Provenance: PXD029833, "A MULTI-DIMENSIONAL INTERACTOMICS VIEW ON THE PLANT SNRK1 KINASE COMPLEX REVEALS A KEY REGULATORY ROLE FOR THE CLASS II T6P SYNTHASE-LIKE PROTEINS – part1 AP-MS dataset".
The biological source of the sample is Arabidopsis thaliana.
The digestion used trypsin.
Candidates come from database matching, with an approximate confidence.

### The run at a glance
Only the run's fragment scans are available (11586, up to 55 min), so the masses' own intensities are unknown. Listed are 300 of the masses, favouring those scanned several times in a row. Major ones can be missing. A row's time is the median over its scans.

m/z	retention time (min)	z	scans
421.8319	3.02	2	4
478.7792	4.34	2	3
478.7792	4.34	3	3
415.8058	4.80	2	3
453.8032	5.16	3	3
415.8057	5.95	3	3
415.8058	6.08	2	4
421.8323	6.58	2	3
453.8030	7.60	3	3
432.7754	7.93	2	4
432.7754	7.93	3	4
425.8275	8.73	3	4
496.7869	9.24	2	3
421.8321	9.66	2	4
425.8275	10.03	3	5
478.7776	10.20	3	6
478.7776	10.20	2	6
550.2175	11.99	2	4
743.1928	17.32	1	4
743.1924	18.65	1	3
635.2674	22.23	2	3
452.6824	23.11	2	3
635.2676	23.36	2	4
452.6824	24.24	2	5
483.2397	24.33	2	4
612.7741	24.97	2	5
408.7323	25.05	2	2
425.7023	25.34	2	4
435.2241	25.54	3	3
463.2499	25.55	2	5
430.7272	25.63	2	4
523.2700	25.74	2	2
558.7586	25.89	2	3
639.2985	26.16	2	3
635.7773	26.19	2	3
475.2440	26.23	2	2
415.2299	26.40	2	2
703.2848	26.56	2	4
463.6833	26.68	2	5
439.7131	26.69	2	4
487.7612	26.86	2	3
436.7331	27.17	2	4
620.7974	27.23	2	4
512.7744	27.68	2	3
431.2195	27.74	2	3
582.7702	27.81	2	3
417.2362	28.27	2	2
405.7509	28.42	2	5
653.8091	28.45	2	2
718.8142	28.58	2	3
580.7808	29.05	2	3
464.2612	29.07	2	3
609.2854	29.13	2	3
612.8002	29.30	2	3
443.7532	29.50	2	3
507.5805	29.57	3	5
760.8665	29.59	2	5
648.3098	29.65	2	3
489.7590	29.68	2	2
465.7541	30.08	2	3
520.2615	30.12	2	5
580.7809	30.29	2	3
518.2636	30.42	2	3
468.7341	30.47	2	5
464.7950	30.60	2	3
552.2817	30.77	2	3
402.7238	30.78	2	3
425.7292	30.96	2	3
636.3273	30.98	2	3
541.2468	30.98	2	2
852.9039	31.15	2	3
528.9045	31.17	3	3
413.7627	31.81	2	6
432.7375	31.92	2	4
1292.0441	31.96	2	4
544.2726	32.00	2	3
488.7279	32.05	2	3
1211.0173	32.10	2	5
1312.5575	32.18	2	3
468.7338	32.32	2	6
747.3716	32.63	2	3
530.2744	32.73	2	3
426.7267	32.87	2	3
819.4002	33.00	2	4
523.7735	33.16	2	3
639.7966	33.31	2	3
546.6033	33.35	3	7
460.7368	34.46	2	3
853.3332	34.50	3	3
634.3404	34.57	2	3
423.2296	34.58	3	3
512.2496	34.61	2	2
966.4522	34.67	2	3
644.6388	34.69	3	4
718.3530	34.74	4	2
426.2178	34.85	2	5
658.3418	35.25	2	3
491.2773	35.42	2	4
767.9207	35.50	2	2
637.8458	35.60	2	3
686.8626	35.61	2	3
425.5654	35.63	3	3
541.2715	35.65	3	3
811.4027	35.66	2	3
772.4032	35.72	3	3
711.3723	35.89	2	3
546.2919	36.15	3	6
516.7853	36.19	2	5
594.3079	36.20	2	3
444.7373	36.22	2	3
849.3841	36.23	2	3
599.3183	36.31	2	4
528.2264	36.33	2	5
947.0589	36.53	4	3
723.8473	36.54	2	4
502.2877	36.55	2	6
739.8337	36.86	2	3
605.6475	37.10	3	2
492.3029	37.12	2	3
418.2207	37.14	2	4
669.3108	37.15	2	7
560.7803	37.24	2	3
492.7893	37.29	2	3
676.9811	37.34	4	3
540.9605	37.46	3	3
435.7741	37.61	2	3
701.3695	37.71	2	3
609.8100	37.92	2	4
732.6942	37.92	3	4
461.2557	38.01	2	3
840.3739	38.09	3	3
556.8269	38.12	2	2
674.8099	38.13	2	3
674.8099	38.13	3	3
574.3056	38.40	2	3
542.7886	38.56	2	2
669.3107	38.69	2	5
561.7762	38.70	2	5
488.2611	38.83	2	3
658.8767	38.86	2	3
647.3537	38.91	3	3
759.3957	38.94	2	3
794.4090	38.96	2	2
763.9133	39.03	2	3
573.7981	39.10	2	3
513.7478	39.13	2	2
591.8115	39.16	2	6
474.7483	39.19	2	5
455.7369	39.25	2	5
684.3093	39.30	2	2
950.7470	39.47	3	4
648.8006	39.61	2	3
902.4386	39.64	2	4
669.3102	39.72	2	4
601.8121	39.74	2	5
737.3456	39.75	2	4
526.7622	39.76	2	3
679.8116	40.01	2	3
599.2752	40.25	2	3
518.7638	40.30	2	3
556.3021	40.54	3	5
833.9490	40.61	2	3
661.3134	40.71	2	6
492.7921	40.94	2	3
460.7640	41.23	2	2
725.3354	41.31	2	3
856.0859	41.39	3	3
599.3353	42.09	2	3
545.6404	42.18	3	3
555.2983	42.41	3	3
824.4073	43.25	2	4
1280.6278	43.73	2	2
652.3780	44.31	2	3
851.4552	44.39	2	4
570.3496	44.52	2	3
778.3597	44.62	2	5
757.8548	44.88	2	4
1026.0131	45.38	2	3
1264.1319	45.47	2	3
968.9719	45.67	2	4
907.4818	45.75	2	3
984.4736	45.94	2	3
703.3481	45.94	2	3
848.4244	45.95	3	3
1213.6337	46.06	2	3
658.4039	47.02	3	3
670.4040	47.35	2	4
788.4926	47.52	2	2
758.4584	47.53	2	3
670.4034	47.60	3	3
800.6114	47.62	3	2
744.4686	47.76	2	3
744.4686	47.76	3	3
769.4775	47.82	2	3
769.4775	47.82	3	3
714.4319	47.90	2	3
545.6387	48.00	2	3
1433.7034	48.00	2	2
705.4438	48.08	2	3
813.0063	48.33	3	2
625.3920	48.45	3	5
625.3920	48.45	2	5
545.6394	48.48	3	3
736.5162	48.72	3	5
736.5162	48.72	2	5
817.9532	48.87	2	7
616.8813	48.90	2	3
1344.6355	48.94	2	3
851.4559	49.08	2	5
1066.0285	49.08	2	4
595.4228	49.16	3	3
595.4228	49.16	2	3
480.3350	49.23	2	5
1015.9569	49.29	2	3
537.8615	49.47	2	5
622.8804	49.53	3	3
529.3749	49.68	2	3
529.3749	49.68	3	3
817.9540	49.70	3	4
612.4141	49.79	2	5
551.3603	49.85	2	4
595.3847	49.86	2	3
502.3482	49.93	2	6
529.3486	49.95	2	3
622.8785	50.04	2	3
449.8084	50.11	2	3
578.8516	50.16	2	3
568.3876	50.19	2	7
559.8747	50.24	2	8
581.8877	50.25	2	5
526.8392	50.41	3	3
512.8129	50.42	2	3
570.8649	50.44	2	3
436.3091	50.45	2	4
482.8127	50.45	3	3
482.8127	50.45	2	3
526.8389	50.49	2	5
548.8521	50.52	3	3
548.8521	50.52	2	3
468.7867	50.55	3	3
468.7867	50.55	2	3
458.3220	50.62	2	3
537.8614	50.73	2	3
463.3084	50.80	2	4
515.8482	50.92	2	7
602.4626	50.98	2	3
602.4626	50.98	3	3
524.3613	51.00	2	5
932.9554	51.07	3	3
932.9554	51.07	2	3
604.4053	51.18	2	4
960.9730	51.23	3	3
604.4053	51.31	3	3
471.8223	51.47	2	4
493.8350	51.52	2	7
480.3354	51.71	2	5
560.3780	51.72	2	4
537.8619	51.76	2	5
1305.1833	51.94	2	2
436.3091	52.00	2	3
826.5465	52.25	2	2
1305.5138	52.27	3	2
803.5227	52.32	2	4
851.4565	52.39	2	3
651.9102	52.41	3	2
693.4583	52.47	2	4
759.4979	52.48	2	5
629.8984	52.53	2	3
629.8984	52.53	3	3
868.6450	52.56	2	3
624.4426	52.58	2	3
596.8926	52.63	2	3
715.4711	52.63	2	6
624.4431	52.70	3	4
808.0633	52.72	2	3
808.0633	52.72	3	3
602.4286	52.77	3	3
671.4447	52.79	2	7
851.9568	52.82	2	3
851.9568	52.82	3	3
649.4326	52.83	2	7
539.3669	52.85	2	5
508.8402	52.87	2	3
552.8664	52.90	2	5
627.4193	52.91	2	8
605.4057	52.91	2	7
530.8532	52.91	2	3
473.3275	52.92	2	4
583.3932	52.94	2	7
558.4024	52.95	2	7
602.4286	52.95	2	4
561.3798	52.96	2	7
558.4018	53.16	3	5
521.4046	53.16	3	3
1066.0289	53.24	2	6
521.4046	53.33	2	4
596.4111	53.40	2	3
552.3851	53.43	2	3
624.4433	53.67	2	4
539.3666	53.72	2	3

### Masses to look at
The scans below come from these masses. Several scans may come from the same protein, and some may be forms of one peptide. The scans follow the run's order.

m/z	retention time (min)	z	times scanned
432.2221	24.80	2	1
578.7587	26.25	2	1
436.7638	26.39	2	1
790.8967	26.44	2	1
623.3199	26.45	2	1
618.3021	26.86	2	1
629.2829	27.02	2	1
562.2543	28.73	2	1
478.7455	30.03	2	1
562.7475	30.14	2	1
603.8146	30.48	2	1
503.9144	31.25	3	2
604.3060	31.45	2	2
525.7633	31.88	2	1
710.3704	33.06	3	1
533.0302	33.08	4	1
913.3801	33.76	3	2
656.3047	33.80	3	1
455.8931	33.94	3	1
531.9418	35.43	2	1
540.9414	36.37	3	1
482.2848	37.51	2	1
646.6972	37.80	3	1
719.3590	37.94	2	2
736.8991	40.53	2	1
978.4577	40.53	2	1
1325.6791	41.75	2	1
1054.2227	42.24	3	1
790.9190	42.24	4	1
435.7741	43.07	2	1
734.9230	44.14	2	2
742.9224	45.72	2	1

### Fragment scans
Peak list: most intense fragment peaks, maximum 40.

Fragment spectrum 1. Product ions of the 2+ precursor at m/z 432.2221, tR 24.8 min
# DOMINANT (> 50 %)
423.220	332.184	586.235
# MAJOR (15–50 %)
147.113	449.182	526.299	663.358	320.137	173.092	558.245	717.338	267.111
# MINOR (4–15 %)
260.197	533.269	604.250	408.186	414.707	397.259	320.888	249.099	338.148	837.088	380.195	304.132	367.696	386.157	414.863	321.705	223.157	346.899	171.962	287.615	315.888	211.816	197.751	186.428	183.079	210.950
Best match: EAHEHLK [99%]
Source protein: Calmodulin-binding transcription activator 5 (CAMTA5, O23463) (or a close relative)
Peak assignments: y1 at 147.11 | a2 at 173.09 | b2-18 at 183.08 | HE-18 internal at 249.10 | y2 at 260.20 | HE internal at 267.11 | b3-18 at 320.14 | y5^2 at 332.18 | b3 at 338.15 | y6^2 at 367.70 | EHL internal at 380.20 | y3 at 397.26 | p-18^2 at 423.22 | b4-18 at 449.18 | y4 at 526.30 | b5-18 at 586.24 | b5 at 604.25 | y5 at 663.36 | b6 at 717.34

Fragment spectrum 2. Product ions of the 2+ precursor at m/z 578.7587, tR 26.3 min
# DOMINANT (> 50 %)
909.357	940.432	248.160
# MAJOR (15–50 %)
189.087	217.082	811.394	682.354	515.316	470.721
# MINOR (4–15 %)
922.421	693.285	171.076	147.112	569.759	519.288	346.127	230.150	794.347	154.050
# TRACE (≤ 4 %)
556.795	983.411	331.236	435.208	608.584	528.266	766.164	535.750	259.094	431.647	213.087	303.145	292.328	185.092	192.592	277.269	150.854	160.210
Best match: SEEEYRDTK [99%]
Source protein: Uncharacterized protein (AXX17_At5g16920, A0A178UJH9)
Peak assignments: y1 at 147.11 | a2 at 189.09 | b2 at 217.08 | y2-18 at 230.15 | y2 at 248.16 | EE internal at 259.09 | b3 at 346.13 | y7^2 at 470.72 | y4 at 519.29 | p-18^2 at 569.76 | y5 at 682.35 | y6 at 811.39 | b7 at 909.36 | y7-18 at 922.42 | y7 at 940.43

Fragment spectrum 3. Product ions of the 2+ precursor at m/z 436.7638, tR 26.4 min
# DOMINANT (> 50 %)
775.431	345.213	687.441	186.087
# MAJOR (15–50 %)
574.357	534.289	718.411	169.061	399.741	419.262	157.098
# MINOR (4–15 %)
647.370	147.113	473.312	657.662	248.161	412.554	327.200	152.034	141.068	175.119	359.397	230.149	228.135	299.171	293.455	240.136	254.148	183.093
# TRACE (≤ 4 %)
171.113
Best match: GQLTKPTK [99%]
Source protein: hypothetical protein (AT9943_LOCUS170, A0A7G2DS10)
Peak assignments: y1 at 147.11 | b2-17 at 169.06 | b2 at 186.09 | y2-18 at 230.15 | y2 at 248.16 | b3 at 299.17 | y3-18 at 327.20 | y3 at 345.21 | y7-17^2 at 399.74 | y4 at 473.31 | y5 at 574.36 | y6 at 687.44

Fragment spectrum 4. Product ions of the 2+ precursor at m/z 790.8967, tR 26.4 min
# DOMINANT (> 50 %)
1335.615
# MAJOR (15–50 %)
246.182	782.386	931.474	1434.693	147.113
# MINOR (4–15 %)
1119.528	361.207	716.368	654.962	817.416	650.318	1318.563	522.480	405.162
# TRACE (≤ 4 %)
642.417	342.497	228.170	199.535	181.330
Best match: RAAQSTTTNSTTDVK [99%]
Source protein: Clustered mitochondria protein (FMT, F4J5S1)
Peak assignments: y1 at 147.11 | y2-18 at 228.17 | y2 at 246.18 | y3 at 361.21 | STTD internal at 405.16 | b7 at 716.37 | p-17^2 at 782.39 | b8 at 817.42 | b11 at 1119.53 | b13 at 1335.62 | b14 at 1434.69

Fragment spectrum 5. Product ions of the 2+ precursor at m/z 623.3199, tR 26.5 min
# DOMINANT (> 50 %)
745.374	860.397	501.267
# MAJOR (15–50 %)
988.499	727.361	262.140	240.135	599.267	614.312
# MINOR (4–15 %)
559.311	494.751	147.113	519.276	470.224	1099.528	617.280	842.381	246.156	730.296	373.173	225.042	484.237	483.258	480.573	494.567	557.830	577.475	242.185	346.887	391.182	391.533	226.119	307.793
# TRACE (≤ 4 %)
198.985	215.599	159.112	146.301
Best match: GSIKDPEKEDK [99%]
Source protein: KH domain-containing protein At2g38610 (At2g38610, Q9ZVI3)
Peak assignments: y1 at 147.11 | b3-18 at 240.14 | IK internal at 242.19 | y2 at 262.14 | y3-18 at 373.17 | y3 at 391.18 | KDPE internal at 470.22 | b5-18 at 483.26 | b5-17 at 484.24 | y8^2 at 494.75 | b5 at 501.27 | y4 at 519.28 | PEKED internal at 599.27 | p-18^2 at 614.31 | b7 at 727.36 | y6 at 745.37 | y7-18 at 842.38 | y7 at 860.40 | y8 at 988.50 | b10 at 1099.53

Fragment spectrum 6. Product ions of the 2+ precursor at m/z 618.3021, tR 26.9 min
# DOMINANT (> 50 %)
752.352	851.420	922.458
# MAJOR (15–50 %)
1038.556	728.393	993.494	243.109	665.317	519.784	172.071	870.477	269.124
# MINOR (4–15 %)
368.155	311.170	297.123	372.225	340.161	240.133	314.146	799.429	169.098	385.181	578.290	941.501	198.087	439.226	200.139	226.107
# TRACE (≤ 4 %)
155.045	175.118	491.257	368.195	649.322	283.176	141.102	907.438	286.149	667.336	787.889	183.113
Best match: GNAAAVSSSSQTR [99%]
Source protein: Pentatricopeptide repeat-containing protein At2g18520, mitochondrial (At2g18520, Q9ZU67)
Peak assignments: b2-17 at 155.05 | b2 at 172.07 | y1 at 175.12 | b3 at 243.11 | a4 at 286.15 | b4-17 at 297.12 | b4 at 314.15 | b5-17 at 368.16 | b5 at 385.18 | y4 at 491.26 | y5 at 578.29 | y6 at 665.32 | y7 at 752.35 | y8 at 851.42 | y9 at 922.46 | y10 at 993.49

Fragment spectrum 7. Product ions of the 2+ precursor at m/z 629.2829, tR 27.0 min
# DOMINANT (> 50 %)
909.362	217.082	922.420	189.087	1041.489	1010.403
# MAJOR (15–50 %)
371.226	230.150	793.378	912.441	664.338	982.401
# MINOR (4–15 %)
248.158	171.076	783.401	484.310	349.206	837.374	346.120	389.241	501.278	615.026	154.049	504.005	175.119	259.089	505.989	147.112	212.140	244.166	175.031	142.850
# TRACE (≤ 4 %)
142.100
Against scan 2, this peptide measures about 101.05 Da heavier. Recurring here: that scan's b2, b3 and b7. Shifted by that mass: that scan's y1 to 248.16 (y2 here), y2 to 349.21 (y3 here), y5 to 783.40 (y6 here), y6 to 912.44 (y7 here), y7 to 1041.49 (y8 here).
Best match: SEEEYRDTKT [99%]
Source protein: Uncharacterized protein (AXX17_At5g16920, A0A178UJH9)
Peak assignments: a2 at 189.09 | b2 at 217.08 | y2-18 at 230.15 | y2 at 248.16 | b3 at 346.12 | y3 at 349.21 | RDTK internal at 501.28 | y6 at 783.40 | b7 at 909.36 | y7 at 912.44 | b8 at 1010.40 | y8 at 1041.49

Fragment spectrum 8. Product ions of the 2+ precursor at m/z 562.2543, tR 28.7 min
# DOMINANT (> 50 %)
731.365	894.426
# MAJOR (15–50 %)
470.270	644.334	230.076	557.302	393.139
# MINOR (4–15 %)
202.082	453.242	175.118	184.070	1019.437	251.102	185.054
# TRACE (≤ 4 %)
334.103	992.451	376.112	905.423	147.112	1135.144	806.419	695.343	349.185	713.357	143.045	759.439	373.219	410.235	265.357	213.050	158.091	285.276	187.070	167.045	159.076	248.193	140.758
Best match: NDYSSSPPTR [99%]
Source protein: Chorismate synthase (CBE1, Q56YR0)
Peak assignments: y1-17 at 158.09 | y1 at 175.12 | a2 at 202.08 | b2-17 at 213.05 | b2 at 230.08 | YS internal at 251.10 | y3 at 373.22 | b3-17 at 376.11 | b3 at 393.14 | y4-17 at 453.24 | y4 at 470.27 | y5 at 557.30 | y6 at 644.33 | y7-18 at 713.36 | y7 at 731.37 | y8 at 894.43

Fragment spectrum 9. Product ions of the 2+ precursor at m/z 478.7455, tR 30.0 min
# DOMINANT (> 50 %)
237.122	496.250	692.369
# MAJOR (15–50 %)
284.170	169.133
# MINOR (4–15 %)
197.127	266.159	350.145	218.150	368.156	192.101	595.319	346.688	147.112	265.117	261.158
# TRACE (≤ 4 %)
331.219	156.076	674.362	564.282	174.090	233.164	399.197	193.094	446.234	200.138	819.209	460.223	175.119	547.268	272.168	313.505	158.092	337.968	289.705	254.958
Best match: TYPVPDHK [99%]
Source protein: Clustered mitochondria protein (FMT, F4J5S1)
Peak assignments: y1 at 147.11 | PV-28 internal at 169.13 | PV internal at 197.13 | a2 at 237.12 | b2 at 265.12 | y2-18 at 266.16 | y2 at 284.17 | y6^2 at 346.69 | PDH internal at 350.15 | y3 at 399.20 | y4 at 496.25 | y5 at 595.32 | y6-18 at 674.36 | y6 at 692.37

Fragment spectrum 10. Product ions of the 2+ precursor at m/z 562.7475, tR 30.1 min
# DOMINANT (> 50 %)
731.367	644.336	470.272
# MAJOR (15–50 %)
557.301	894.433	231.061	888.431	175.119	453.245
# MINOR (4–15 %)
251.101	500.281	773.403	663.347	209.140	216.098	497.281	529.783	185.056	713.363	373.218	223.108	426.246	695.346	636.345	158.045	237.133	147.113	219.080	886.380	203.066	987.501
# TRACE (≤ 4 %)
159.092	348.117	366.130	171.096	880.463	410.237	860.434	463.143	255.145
Compared with scan 8, this peptide measures about 0.99 Da heavier. Recurring here: that scan's y1, y3, y4, y5, y6, y7 and y8. Shifted by that mass: that scan's b2 to 231.06.
Best match: N[Deamidated]DYSSSPPTR [98%]
Source protein: Chorismate synthase (CBE1, Q56YR0)
Peak assignments: y1 at 175.12 | a2 at 203.07 | YS-28 internal at 223.11 | b2 at 231.06 | YS internal at 251.10 | a3 at 366.13 | y3 at 373.22 | y4-17 at 453.25 | b4-18 at 463.14 | y4 at 470.27 | y5 at 557.30 | y6 at 644.34 | y7-18 at 713.36 | y7 at 731.37 | y8 at 894.43

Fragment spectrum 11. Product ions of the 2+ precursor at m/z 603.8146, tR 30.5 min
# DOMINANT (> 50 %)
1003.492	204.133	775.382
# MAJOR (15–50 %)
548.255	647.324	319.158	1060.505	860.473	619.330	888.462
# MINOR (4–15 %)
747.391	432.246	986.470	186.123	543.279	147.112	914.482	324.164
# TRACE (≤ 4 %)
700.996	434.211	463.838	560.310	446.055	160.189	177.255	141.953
Best match: RYNNVQLDGK [99%]
Source protein: THO complex subunit 4B (ALY2, Q8L719)
Peak assignments: y1 at 147.11 | y2-18 at 186.12 | y2 at 204.13 | y3 at 319.16 | b5^2 at 324.16 | y4 at 432.25 | b3 at 434.21 | y5-17 at 543.28 | b4 at 548.26 | y5 at 560.31 | a5 at 619.33 | b5 at 647.32 | a6 at 747.39 | b6 at 775.38 | a7 at 860.47 | b7 at 888.46 | b8-17 at 986.47 | b8 at 1003.49 | b9 at 1060.51

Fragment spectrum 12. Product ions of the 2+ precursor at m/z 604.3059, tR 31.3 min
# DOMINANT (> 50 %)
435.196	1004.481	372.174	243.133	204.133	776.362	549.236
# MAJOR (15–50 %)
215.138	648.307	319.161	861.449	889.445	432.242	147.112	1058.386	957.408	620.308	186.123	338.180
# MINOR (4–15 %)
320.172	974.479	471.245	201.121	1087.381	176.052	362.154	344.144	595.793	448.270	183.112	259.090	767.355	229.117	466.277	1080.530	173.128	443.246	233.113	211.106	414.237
Against scan 11, the neutral mass is about 0.98 Da heavier. Recurring here: scan 11's y1, y2, y3 and y4. Shifted by that mass: scan 11's b3 to 435.20, b4 to 549.24, b5 to 648.31, b6 to 776.36, b7 to 889.45.
Best match: RYN[Deamidated]NVQLDGK [90%] or RYNN[Deamidated]VQLDGK [10%]
The fragments leave the site open.
Source protein: THO complex subunit 4B (ALY2, Q8L719)
Peak assignments (first sequence): y1 at 147.11 | y2-18 at 186.12 | LD-28 internal at 201.12 | y2 at 204.13 | LD internal at 229.12 | y3 at 319.16 | b2 at 320.17 | y4-18 at 414.24 | y4 at 432.24 | b3 at 435.20 | b4 at 549.24 | p-17^2 at 595.79 | a5 at 620.31 | b5 at 648.31 | b6 at 776.36 | a7 at 861.45 | b7 at 889.45 | b8 at 1004.48

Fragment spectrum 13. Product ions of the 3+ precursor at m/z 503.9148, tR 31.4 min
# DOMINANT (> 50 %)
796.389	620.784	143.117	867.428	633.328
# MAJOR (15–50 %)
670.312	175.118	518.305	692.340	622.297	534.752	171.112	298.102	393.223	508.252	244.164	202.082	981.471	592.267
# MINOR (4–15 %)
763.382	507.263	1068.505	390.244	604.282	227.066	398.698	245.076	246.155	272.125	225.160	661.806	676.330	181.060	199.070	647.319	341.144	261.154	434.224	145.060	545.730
Best match: GIVGDSNAYDQSKR [99%]
Source protein: AT3G21215 protein (At3g21215, Q9ASW4)
Peak assignments: a2 at 143.12 | b2 at 171.11 | y1 at 175.12 | SN internal at 202.08 | VGD internal at 272.13 | y3 at 390.24 | y6^2 at 398.70 | y4 at 518.31 | y9^2 at 534.75 | y10^2 at 592.27 | y11^2 at 620.78 | y5 at 633.33 | y12-17^2 at 661.81 | y12^2 at 670.31 | y6 at 796.39 | y7 at 867.43 | y8 at 981.47 | y9 at 1068.51
Another precursor seems to contribute: EDAANNFAR/2 at m/z 504.23, with b2 at 245.08 | y2 at 246.16 | y3 at 393.22 | y4 at 507.26 | y6 at 692.34 | y7 at 763.38

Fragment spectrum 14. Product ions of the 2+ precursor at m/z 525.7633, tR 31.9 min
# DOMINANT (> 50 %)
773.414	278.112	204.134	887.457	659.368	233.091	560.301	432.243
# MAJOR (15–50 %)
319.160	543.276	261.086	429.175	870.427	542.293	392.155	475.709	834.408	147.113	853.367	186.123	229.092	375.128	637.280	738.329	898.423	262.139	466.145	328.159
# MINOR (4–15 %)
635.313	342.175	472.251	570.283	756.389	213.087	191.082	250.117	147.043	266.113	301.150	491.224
Compared with scan 11, this peptide measures about 156.10 Da lighter. Shared peaks include that scan's y1, y2, y3, y4 and y5. Shifted by that mass: scan 11's b3 to 278.11 (b2 here), b4 to 392.16 (b3 here), b5 to 491.22 (b4 here).
Best match: YNNVQLDGK [99%]
Source protein: THO complex subunit 4B (ALY2, Q8L719)
Peak assignments: y1 at 147.11 | y2-18 at 186.12 | y2 at 204.13 | NN internal at 229.09 | a2 at 250.12 | b2-17 at 261.09 | b2 at 278.11 | y3-18 at 301.15 | y3 at 319.16 | NNV internal at 328.16 | NVQ internal at 342.18 | b3-17 at 375.13 | b3 at 392.16 | y4 at 432.24 | b4 at 491.22 | y5-18 at 542.29 | y5-17 at 543.28 | y5 at 560.30 | y6 at 659.37 | y7-17 at 756.39 | y7 at 773.41 | y8-17 at 870.43 | y8 at 887.46

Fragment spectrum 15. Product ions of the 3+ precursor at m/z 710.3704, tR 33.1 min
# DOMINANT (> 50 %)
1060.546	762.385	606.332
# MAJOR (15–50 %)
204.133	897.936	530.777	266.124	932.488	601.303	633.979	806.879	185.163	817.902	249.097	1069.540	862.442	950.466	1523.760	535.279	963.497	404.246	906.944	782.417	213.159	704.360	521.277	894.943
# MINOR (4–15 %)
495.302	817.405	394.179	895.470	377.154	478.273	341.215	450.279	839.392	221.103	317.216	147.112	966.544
Best match: LVQHQPTQHPTSEELSIGK [99%]
Source protein: Small COPII coat GTPase SAR1A (SAR1A, O04834) (or a close relative)
Peak assignments: y1 at 147.11 | a2 at 185.16 | y2 at 204.13 | b2 at 213.16 | QH internal at 266.12 | y3 at 317.22 | b3 at 341.22 | QHQ internal at 394.18 | y4 at 404.25 | a4 at 450.28 | b4 at 478.27 | y10^2 at 530.78 | b9^2 at 535.28 | b5 at 606.33 | p-18^3 at 704.36 | y14^2 at 762.39 | b14^2 at 806.88 | y15-18^2 at 817.41 | y15-17^2 at 817.90 | y8 at 862.44 | y16^2 at 894.94 | b16-18^2 at 897.94 | b16^2 at 906.94 | b8 at 932.49 | y17-17^2 at 950.47 | y9 at 963.50 | y10 at 1060.55 | b9 at 1069.54 | y14 at 1523.76

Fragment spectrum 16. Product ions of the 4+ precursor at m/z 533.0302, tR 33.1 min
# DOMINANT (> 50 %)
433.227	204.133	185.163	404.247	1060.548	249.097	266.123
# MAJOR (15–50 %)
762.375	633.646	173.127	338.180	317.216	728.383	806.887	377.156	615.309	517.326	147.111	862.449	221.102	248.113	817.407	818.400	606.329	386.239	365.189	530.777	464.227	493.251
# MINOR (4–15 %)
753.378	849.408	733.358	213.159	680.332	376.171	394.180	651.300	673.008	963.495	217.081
Same neutral mass as scan 15, at another charge and at about the same time. Shared peaks include scan 15's y2, y3, y4, y8, y9, y10, y10^2 and y14^2.
Best match: LVQHQPTQHPTSEELSIGK [99%]
Source protein: Small COPII coat GTPase SAR1A (SAR1A, O04834) (or a close relative)
Peak assignments: y1 at 147.11 | a2 at 185.16 | y2 at 204.13 | b2 at 213.16 | SE internal at 217.08 | QH internal at 266.12 | y3 at 317.22 | VQH internal at 365.19 | y4-18 at 386.24 | QHQ internal at 394.18 | y4 at 404.25 | VQHQ internal at 493.25 | y5 at 517.33 | y10^2 at 530.78 | b5 at 606.33 | b13-18^2 at 733.36 | y14-18^2 at 753.38 | y14^2 at 762.38 | b14^2 at 806.89 | y15-18^2 at 817.41 | y8 at 862.45 | y9 at 963.50 | y10 at 1060.55

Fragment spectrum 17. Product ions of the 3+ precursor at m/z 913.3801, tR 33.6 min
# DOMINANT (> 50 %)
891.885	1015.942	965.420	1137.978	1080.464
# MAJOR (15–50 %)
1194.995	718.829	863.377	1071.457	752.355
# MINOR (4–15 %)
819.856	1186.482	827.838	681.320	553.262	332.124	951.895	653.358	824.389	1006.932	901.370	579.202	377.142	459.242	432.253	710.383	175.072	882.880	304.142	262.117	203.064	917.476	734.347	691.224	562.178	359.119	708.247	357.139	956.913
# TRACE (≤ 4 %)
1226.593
Best match: DSFNDETFGSSDSTSEDRAEEERK [99%]
Source protein: Chorismate synthase (CBE1, Q56YR0)
Peak assignments: a2 at 175.07 | b2 at 203.06 | FN internal at 262.12 | b3-18 at 332.12 | NDE internal at 359.12 | FND internal at 377.14 | y3 at 432.25 | y7^2 at 459.24 | b5-17 at 562.18 | b5 at 579.20 | b6-17 at 691.22 | b6 at 708.25 | y12^2 at 718.83 | y14^2 at 819.86 | y15^2 at 863.38 | y16-18^2 at 882.88 | y16^2 at 891.89 | y7 at 917.48 | y17-17^2 at 956.91 | y17^2 at 965.42 | y18-18^2 at 1006.93 | y18^2 at 1015.94 | y19-18^2 at 1071.46 | y19^2 at 1080.46 | y20^2 at 1137.98 | y21-17^2 at 1186.48 | y21^2 at 1195.00

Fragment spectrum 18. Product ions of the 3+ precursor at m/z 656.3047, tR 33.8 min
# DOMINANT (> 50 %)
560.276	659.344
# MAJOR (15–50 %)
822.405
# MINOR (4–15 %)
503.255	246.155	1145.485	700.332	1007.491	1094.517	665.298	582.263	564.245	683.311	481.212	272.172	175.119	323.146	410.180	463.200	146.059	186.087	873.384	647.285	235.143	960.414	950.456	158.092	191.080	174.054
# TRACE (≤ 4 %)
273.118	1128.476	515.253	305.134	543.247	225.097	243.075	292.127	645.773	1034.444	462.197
Best match: unidentified

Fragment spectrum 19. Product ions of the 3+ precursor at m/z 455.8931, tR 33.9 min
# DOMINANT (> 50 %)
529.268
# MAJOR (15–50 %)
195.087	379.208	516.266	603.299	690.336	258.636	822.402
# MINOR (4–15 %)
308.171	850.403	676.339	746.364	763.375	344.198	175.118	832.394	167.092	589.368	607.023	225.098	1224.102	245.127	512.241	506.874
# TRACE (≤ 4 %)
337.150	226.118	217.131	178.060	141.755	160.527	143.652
Best match: RISGDFSSHGFR [99%]
Source protein: Chorismate synthase (CBE1, Q56YR0)
Peak assignments: HG-28 internal at 167.09 | y1 at 175.12 | HG internal at 195.09 | SH internal at 225.10 | y4^2 at 258.64 | y6-17^2 at 337.15 | y3 at 379.21 | b5-17 at 512.24 | y4 at 516.27 | b5 at 529.27 | y5 at 603.30 | b6 at 676.34 | y6 at 690.34 | b7 at 763.38 | a8 at 822.40 | b8-18 at 832.39 | b8 at 850.40

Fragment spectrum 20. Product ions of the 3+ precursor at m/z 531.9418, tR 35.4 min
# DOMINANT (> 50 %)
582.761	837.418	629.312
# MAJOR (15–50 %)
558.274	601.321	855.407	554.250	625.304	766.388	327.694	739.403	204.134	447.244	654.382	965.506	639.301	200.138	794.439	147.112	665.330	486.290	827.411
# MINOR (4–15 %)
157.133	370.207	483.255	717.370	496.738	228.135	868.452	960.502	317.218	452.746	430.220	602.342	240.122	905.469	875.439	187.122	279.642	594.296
Best match: RSWQAPEHDGLLGK [99%]
Source protein: Chorismate synthase (CBE1, Q56YR0)
Peak assignments: y1 at 147.11 | y2 at 204.13 | b4^2 at 279.64 | y3 at 317.22 | y7^2 at 370.21 | b3 at 430.22 | y9^2 at 483.26 | b8^2 at 496.74 | b9^2 at 554.25 | b4 at 558.27 | b10^2 at 582.76 | a5 at 601.32 | y6 at 602.34 | b5 at 629.31 | b11^2 at 639.30 | y7 at 739.40 | a7 at 827.41 | b7 at 855.41 | y8 at 868.45 | y9 at 965.51

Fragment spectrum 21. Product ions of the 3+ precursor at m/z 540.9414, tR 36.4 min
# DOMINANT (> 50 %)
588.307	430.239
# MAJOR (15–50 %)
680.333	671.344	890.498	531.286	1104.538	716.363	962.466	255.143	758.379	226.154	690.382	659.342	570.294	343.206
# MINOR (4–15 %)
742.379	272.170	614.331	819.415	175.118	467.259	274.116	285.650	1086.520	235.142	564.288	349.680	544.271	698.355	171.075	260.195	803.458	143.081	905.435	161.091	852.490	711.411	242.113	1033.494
Best match: GSFPKPSGFGAGTSAPR [99%]
Source protein: Chorismate synthase (CBE1, Q56YR0)
Peak assignments: y1 at 175.12 | PK internal at 226.15 | PSG internal at 242.11 | y2-17 at 255.14 | y2 at 272.17 | b3-18 at 274.12 | y6-18^2 at 285.65 | y3 at 343.21 | y8-18^2 at 349.68 | y4 at 430.24 | PKPSG internal at 467.26 | y5 at 531.29 | y6-18 at 570.29 | y6 at 588.31 | b6 at 614.33 | y7 at 659.34 | y8-18 at 698.36 | y8 at 716.36 | b8 at 758.38 | b10 at 962.47 | b11 at 1033.49 | y12-18 at 1086.52 | y12 at 1104.54

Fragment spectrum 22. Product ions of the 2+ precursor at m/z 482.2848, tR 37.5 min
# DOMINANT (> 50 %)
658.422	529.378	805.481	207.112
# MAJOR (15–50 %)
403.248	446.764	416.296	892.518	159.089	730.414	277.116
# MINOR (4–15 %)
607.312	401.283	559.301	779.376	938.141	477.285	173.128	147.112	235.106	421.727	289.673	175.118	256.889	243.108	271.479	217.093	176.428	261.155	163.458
Best match: ASFELLRK [99%]
Source protein: Chorismate synthase (CBE1, Q56YR0)
Peak assignments: y1 at 147.11 | SF-28 internal at 207.11 | SF internal at 235.11 | FE internal at 277.12 | y6^2 at 403.25 | y3 at 416.30 | y7^2 at 446.76 | y4 at 529.38 | y5 at 658.42 | y6 at 805.48 | y7 at 892.52

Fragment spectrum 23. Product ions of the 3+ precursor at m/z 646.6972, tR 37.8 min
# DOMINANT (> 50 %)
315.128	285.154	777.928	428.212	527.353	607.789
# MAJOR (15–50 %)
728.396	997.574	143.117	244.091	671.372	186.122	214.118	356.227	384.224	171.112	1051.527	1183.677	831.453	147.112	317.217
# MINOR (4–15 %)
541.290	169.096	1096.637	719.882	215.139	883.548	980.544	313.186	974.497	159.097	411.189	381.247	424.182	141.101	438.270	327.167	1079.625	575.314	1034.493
Best match: GINVVNGTSVNNGGKPLGIK [99%]
Source protein: Chorismate synthase (CBE1, Q56YR0)
Peak assignments: a2 at 143.12 | y1 at 147.11 | b2 at 171.11 | GK internal at 186.12 | NV internal at 214.12 | b3 at 285.15 | NVV internal at 313.19 | y3 at 317.22 | a4 at 356.23 | PLGI internal at 381.25 | b4 at 384.22 | y5 at 527.35 | y14^2 at 671.37 | y15-17^2 at 719.88 | y15^2 at 728.40 | y16^2 at 777.93 | y10-17 at 980.54 | y10 at 997.57 | y11-17 at 1079.63 | y11 at 1096.64 | y12 at 1183.68

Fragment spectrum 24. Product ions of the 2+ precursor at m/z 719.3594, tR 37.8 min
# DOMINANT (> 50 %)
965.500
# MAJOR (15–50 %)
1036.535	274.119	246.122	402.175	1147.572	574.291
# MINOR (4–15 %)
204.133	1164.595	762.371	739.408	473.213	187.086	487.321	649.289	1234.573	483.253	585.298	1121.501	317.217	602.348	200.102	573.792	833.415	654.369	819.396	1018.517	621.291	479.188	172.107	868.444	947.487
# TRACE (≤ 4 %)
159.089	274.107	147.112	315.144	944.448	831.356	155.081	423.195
Compared with scan 20, this peptide measures about 156.10 Da lighter. Shared peaks include that scan's y1, y2, y3, y6, y7, y8, y9 and y9^2. Shifted by that mass: that scan's b3 to 274.12 (b2 here), b4 to 402.18 (b3 here), b5 to 473.21 (b4 here).
Best match: SWQAPEHDGLLGK [99%]
Source protein: Chorismate synthase (CBE1, Q56YR0)
Peak assignments: y1 at 147.11 | imm. W at 159.09 | QA-28 internal at 172.11 | QA internal at 200.10 | y2 at 204.13 | a2 at 246.12 | b2 at 274.12 | WQ internal at 315.14 | y3 at 317.22 | b3 at 402.18 | HDGL internal at 423.20 | b4 at 473.21 | PEHD internal at 479.19 | y9^2 at 483.25 | y5 at 487.32 | y11-18^2 at 573.79 | y11-17^2 at 574.29 | y6 at 602.35 | PEHDGL internal at 649.29 | y7 at 739.41 | y8 at 868.44 | y9-18 at 947.49 | y9 at 965.50 | y10-18 at 1018.52 | y10 at 1036.54 | b10 at 1121.50 | y11-17 at 1147.57 | y11 at 1164.60 | b11 at 1234.57

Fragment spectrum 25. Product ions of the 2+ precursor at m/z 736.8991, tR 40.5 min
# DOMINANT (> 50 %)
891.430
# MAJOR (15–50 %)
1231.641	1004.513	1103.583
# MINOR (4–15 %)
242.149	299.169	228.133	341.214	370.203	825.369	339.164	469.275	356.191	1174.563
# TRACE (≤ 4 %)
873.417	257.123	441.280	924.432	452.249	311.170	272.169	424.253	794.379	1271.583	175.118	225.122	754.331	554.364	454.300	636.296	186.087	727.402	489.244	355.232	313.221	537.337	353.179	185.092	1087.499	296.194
Best match: LQGAVIPSSGSIGMR [99%]
Source protein: AT3G21215 protein (At3g21215, Q9ASW4)
Peak assignments: y1 at 175.12 | PS internal at 185.09 | QG internal at 186.09 | b2-17 at 225.12 | GAV internal at 228.13 | b2 at 242.15 | QGA internal at 257.12 | b3 at 299.17 | GAVI internal at 341.21 | b4-17 at 353.18 | QGAV internal at 356.19 | b4 at 370.20 | a5 at 441.28 | b5-17 at 452.25 | b5 at 469.28 | y8 at 794.38 | y9-18 at 873.42 | y9 at 891.43 | y10 at 1004.51 | y11 at 1103.58 | y13 at 1231.64

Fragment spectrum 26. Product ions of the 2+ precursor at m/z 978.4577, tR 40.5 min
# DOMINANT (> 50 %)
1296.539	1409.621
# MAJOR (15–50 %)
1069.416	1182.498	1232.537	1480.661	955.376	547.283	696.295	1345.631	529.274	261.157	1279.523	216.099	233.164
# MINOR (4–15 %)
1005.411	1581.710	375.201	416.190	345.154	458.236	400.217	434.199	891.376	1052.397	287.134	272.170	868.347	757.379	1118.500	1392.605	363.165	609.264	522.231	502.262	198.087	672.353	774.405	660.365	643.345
Best match: IFNTAINLNSGDSSNM[Oxidation]NK [99%]
Source protein: Chorismate synthase (CBE1, Q56YR0)
Peak assignments: a2 at 233.16 | b2 at 261.16 | NTA internal at 287.13 | FNT-18 internal at 345.15 | FNT internal at 363.17 | b3 at 375.20 | NTAI internal at 400.22 | FNTA internal at 434.20 | b4-18 at 458.24 | y4 at 522.23 | b5-18 at 529.27 | b5 at 547.28 | y5 at 609.26 | b6-17 at 643.35 | b6 at 660.37 | y6 at 696.30 | b7-17 at 757.38 | b7 at 774.41 | y8 at 868.35 | y9-64 at 891.38 | y9 at 955.38 | y10-64 at 1005.41 | y10-17 at 1052.40 | y10 at 1069.42 | y11-64 at 1118.50 | y11 at 1182.50 | y12-64 at 1232.54 | y12-17 at 1279.52 | y12 at 1296.54 | y13-64 at 1345.63 | y13-17 at 1392.61 | y13 at 1409.62 | y14 at 1480.66 | y15 at 1581.71

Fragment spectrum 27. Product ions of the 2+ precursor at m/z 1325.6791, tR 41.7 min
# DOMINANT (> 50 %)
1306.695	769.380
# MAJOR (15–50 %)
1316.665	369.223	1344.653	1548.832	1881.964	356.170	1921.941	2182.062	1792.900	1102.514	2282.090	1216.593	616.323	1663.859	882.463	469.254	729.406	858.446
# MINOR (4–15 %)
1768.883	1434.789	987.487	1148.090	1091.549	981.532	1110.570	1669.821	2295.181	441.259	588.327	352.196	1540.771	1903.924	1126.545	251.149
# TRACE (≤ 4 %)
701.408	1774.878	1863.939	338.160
Best match: FAHLFLEEDNKPVEVLPSSEPPR [99%]
Source protein: Chorismate synthase (CBE1, Q56YR0)
Peak assignments: HL internal at 251.15 | b3-18 at 338.16 | y3-17 at 352.20 | b3 at 356.17 | y3 at 369.22 | a4 at 441.26 | b4 at 469.25 | a5 at 588.33 | b5 at 616.32 | a6 at 701.41 | b6 at 729.41 | y7 at 769.38 | b7 at 858.45 | y8 at 882.46 | y9 at 981.53 | b8 at 987.49 | y19^2 at 1091.55 | b9 at 1102.51 | y10 at 1110.57 | y20^2 at 1148.09 | y12 at 1306.70 | p-18^2 at 1316.67 | b11 at 1344.65 | y13 at 1434.79 | b13 at 1540.77 | y14 at 1548.83 | y15 at 1663.86 | b14 at 1669.82 | b15 at 1768.88 | y16-18 at 1774.88 | y16 at 1792.90 | b16 at 1881.96 | y17-18 at 1903.92 | y17 at 1921.94 | y20 at 2295.18

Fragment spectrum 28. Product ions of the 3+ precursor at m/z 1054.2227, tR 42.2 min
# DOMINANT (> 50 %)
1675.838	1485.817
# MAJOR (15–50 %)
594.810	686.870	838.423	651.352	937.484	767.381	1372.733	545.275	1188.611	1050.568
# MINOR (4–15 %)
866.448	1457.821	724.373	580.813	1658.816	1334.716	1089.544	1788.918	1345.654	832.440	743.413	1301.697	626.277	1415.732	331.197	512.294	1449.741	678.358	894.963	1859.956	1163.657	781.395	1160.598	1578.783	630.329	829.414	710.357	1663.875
Best match: NQIRPDGPPGGVLALPEDGNLLAVGGHANPSK [99%]
Source protein: Chorismate synthase (CBE1, Q56YR0)
Peak assignments: y3 at 331.20 | b4 at 512.29 | b11^2 at 545.28 | b12^2 at 594.81 | PEDGNL internal at 626.28 | b13^2 at 651.35 | b14-17^2 at 678.36 | b14^2 at 686.87 | y7 at 710.36 | b6 at 724.37 | b15^2 at 743.41 | y8 at 767.38 | b7 at 781.40 | y17-18^2 at 829.41 | y17^2 at 838.42 | y9 at 866.45 | y18^2 at 894.96 | y10 at 937.48 | y11 at 1050.57 | b11 at 1089.54 | y12 at 1163.66 | b12 at 1188.61 | b13 at 1301.70 | y14 at 1334.72 | b14 at 1372.73 | b29^2 at 1415.73 | y15 at 1449.74 | a15 at 1457.82 | b15 at 1485.82 | y16 at 1578.78 | y17-17 at 1658.82 | y17 at 1675.84 | y18 at 1788.92 | y19 at 1859.96

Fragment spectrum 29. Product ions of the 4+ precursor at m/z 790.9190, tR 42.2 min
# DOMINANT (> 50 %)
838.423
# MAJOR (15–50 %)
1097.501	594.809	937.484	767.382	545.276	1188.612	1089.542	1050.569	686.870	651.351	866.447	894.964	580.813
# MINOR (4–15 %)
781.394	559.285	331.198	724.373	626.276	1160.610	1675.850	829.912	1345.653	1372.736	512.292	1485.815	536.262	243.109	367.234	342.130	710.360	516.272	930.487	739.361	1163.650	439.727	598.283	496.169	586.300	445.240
Same neutral mass as scan 28, in a different charge state and at about the same time. Shared peaks include that scan's y8, y9, y10, y11, y12, y17, y17^2 and y18^2.
Best match: NQIRPDGPPGGVLALPEDGNLLAVGGHANPSK [99%]
Source protein: Chorismate synthase (CBE1, Q56YR0)
Peak assignments: b2 at 243.11 | y3 at 331.20 | PED internal at 342.13 | b8^2 at 439.73 | y4 at 445.24 | b4 at 512.29 | y5 at 516.27 | b11^2 at 545.28 | y17^3 at 559.29 | b12-17^2 at 586.30 | b12^2 at 594.81 | PEDGNL internal at 626.28 | b13^2 at 651.35 | b14^2 at 686.87 | y7 at 710.36 | b6 at 724.37 | y8 at 767.38 | b7 at 781.39 | y17-17^2 at 829.91 | y17^2 at 838.42 | y9 at 866.45 | y18^2 at 894.96 | y19^2 at 930.49 | y10 at 937.48 | y11 at 1050.57 | b11 at 1089.54 | a12 at 1160.61 | y12 at 1163.65 | b12 at 1188.61 | b14 at 1372.74 | b15 at 1485.82 | y17 at 1675.85

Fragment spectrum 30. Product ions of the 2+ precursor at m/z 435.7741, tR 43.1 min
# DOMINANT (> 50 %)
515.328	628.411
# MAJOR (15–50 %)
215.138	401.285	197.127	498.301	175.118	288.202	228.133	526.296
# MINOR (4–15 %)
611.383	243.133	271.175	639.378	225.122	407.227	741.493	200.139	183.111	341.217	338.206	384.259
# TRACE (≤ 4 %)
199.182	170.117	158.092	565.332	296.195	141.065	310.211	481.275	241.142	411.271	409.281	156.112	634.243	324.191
Best match: ELLNLLR [99%]
Source protein: AT3G21215 protein (At3g21215, Q9ASW4)
Peak assignments: y1-17 at 158.09 | y1 at 175.12 | LN-28 internal at 200.14 | a2 at 215.14 | b2-18 at 225.12 | LN internal at 228.13 | b2 at 243.13 | y2-17 at 271.18 | y2 at 288.20 | b3-18 at 338.21 | LLN internal at 341.22 | y3-17 at 384.26 | y3 at 401.29 | y4-17 at 498.30 | y4 at 515.33 | b5-18 at 565.33 | y5-17 at 611.38 | y5 at 628.41 | y6 at 741.49

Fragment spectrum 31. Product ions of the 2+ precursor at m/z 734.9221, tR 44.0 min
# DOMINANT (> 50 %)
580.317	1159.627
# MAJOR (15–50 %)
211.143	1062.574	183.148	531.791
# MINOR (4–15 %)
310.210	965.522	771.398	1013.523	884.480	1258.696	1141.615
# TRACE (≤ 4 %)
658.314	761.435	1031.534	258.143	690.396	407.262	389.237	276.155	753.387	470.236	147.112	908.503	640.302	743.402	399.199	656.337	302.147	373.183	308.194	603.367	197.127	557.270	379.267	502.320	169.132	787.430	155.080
Best match: PLVPPGFASTILEK [99%]
Source protein: Chorismate synthase (CBE1, Q56YR0)
Peak assignments: y1 at 147.11 | PG internal at 155.08 | VP-28 internal at 169.13 | a2 at 183.15 | VP internal at 197.13 | b2 at 211.14 | y2-18 at 258.14 | y2 at 276.16 | PGF internal at 302.15 | b3 at 310.21 | PGFA internal at 373.18 | a4 at 379.27 | y3 at 389.24 | PPGF internal at 399.20 | b4 at 407.26 | PPGFA internal at 470.24 | y4 at 502.32 | y10^2 at 531.79 | PPGFAS internal at 557.27 | y11^2 at 580.32 | y5 at 603.37 | y6 at 690.40 | y7 at 761.44 | y8 at 908.50 | y9 at 965.52 | y10 at 1062.57 | y11-18 at 1141.62 | y11 at 1159.63 | y12 at 1258.70

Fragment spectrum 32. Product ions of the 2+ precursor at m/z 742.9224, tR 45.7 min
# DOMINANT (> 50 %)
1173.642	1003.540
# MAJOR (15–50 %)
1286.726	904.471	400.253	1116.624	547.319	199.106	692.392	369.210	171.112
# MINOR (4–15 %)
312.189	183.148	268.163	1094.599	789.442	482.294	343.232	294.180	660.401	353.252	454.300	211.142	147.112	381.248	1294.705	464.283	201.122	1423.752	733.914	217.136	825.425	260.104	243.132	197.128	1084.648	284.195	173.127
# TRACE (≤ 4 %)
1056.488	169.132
Best match: TPLGLVDEIFGPVK [99%]
Source protein: H/ACA ribonucleoprotein complex non-core subunit NAF1 (AT9943_LOCUS229, A0A7G2DTZ7)
Peak assignments: y1 at 147.11 | PV-28 internal at 169.13 | a2 at 171.11 | PL-28 internal at 183.15 | PV internal at 197.13 | b2 at 199.11 | PL internal at 211.14 | EI internal at 243.13 | PLG internal at 268.16 | a3 at 284.20 | b3-18 at 294.18 | b3 at 312.19 | y3 at 343.23 | b4 at 369.21 | PLGL internal at 381.25 | y4 at 400.25 | a5 at 454.30 | b5-18 at 464.28 | b5 at 482.29 | y5 at 547.32 | y6 at 660.40 | y13^2 at 692.39 | p-18^2 at 733.91 | y7 at 789.44 | b8 at 825.43 | y8 at 904.47 | y9 at 1003.54 | y10 at 1116.62 | y11 at 1173.64 | y12 at 1286.73

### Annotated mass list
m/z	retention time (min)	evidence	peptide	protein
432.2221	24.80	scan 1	EAHEHLK	CAMTA5 (or a close relative)
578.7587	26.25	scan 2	SEEEYRDTK	Uncharacterized protein (A0A178UJH9)
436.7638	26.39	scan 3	GQLTKPTK	hypothetical protein (A0A7G2DS10)
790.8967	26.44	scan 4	RAAQSTTTNSTTDVK	FMT
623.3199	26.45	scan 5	GSIKDPEKEDK	At2g38610
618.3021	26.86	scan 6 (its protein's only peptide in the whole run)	GNAAAVSSSSQTR	At2g18520 (rests on one peptide)
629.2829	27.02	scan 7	SEEEYRDTKT	Uncharacterized protein (A0A178UJH9)
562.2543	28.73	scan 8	NDYSSSPPTR	CBE1
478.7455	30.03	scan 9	TYPVPDHK	FMT
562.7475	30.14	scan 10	N[Deamidated]DYSSSPPTR	CBE1
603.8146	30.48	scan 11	RYNNVQLDGK	ALY2
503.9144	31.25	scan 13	GIVGDSNAYDQSKR	AT3G21215 protein (Q9ASW4)
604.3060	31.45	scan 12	RYN[Deamidated]NVQLDGK (site uncertain)	ALY2
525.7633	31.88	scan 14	YNNVQLDGK	ALY2
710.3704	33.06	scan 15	LVQHQPTQHPTSEELSIGK	SAR1A (or a close relative)
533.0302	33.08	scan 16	LVQHQPTQHPTSEELSIGK	SAR1A (or a close relative)
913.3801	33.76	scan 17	DSFNDETFGSSDSTSEDRAEEERK	CBE1
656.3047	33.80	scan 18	unassigned	-
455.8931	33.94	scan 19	RISGDFSSHGFR	CBE1
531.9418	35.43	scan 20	RSWQAPEHDGLLGK	CBE1
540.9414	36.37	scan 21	GSFPKPSGFGAGTSAPR	CBE1
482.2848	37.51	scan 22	ASFELLRK	CBE1
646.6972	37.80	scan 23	GINVVNGTSVNNGGKPLGIK	CBE1
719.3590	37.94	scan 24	SWQAPEHDGLLGK	CBE1
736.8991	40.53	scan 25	LQGAVIPSSGSIGMR	AT3G21215 protein (Q9ASW4)
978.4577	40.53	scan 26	IFNTAINLNSGDSSNM[Oxidation]NK	CBE1
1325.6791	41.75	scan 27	FAHLFLEEDNKPVEVLPSSEPPR	CBE1
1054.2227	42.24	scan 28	NQIRPDGPPGGVLALPEDGNLLAVGGHANPSK	CBE1
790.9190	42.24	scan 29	NQIRPDGPPGGVLALPEDGNLLAVGGHANPSK	CBE1
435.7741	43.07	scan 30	ELLNLLR	AT3G21215 protein (Q9ASW4)
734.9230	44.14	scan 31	PLVPPGFASTILEK	CBE1
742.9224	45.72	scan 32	TPLGLVDEIFGPVK	H/ACA ribonucleoprotein complex non-core subunit NAF1 (A0A7G2DTZ7)

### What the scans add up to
- Scans 2 and 7: 2 peptides of Uncharacterized protein (AXX17_At5g16920, A0A178UJH9). These scans cover residues 890-899 of its 899 residues.
- Scans 4 and 9: 2 peptides of Clustered mitochondria protein (FMT, F4J5S1). These scans cover residues 12-26 and 380-387 of its 1407 residues.
- Scans 8, 10, 17, 19, 20, 21, 22, 23, 24, 26, 27, 28, 29 and 31: 12 peptides of Chorismate synthase (CBE1, Q56YR0). These scans cover residues 71-82, 84-93, 140-170, 204-227, 230-237, 303-316, 338-357, 445-462, 483-505 and 713-744 of its 991 residues.
- Scans 11, 12 and 14: 2 peptides of THO complex subunit 4B (ALY2, Q8L719). These scans cover residues 167-176 of its 292 residues.
- Scans 13, 25 and 30: 3 peptides of AT3G21215 protein (At3g21215, Q9ASW4). These scans cover residues 74-80, 143-156 and 290-304 of its 339 residues.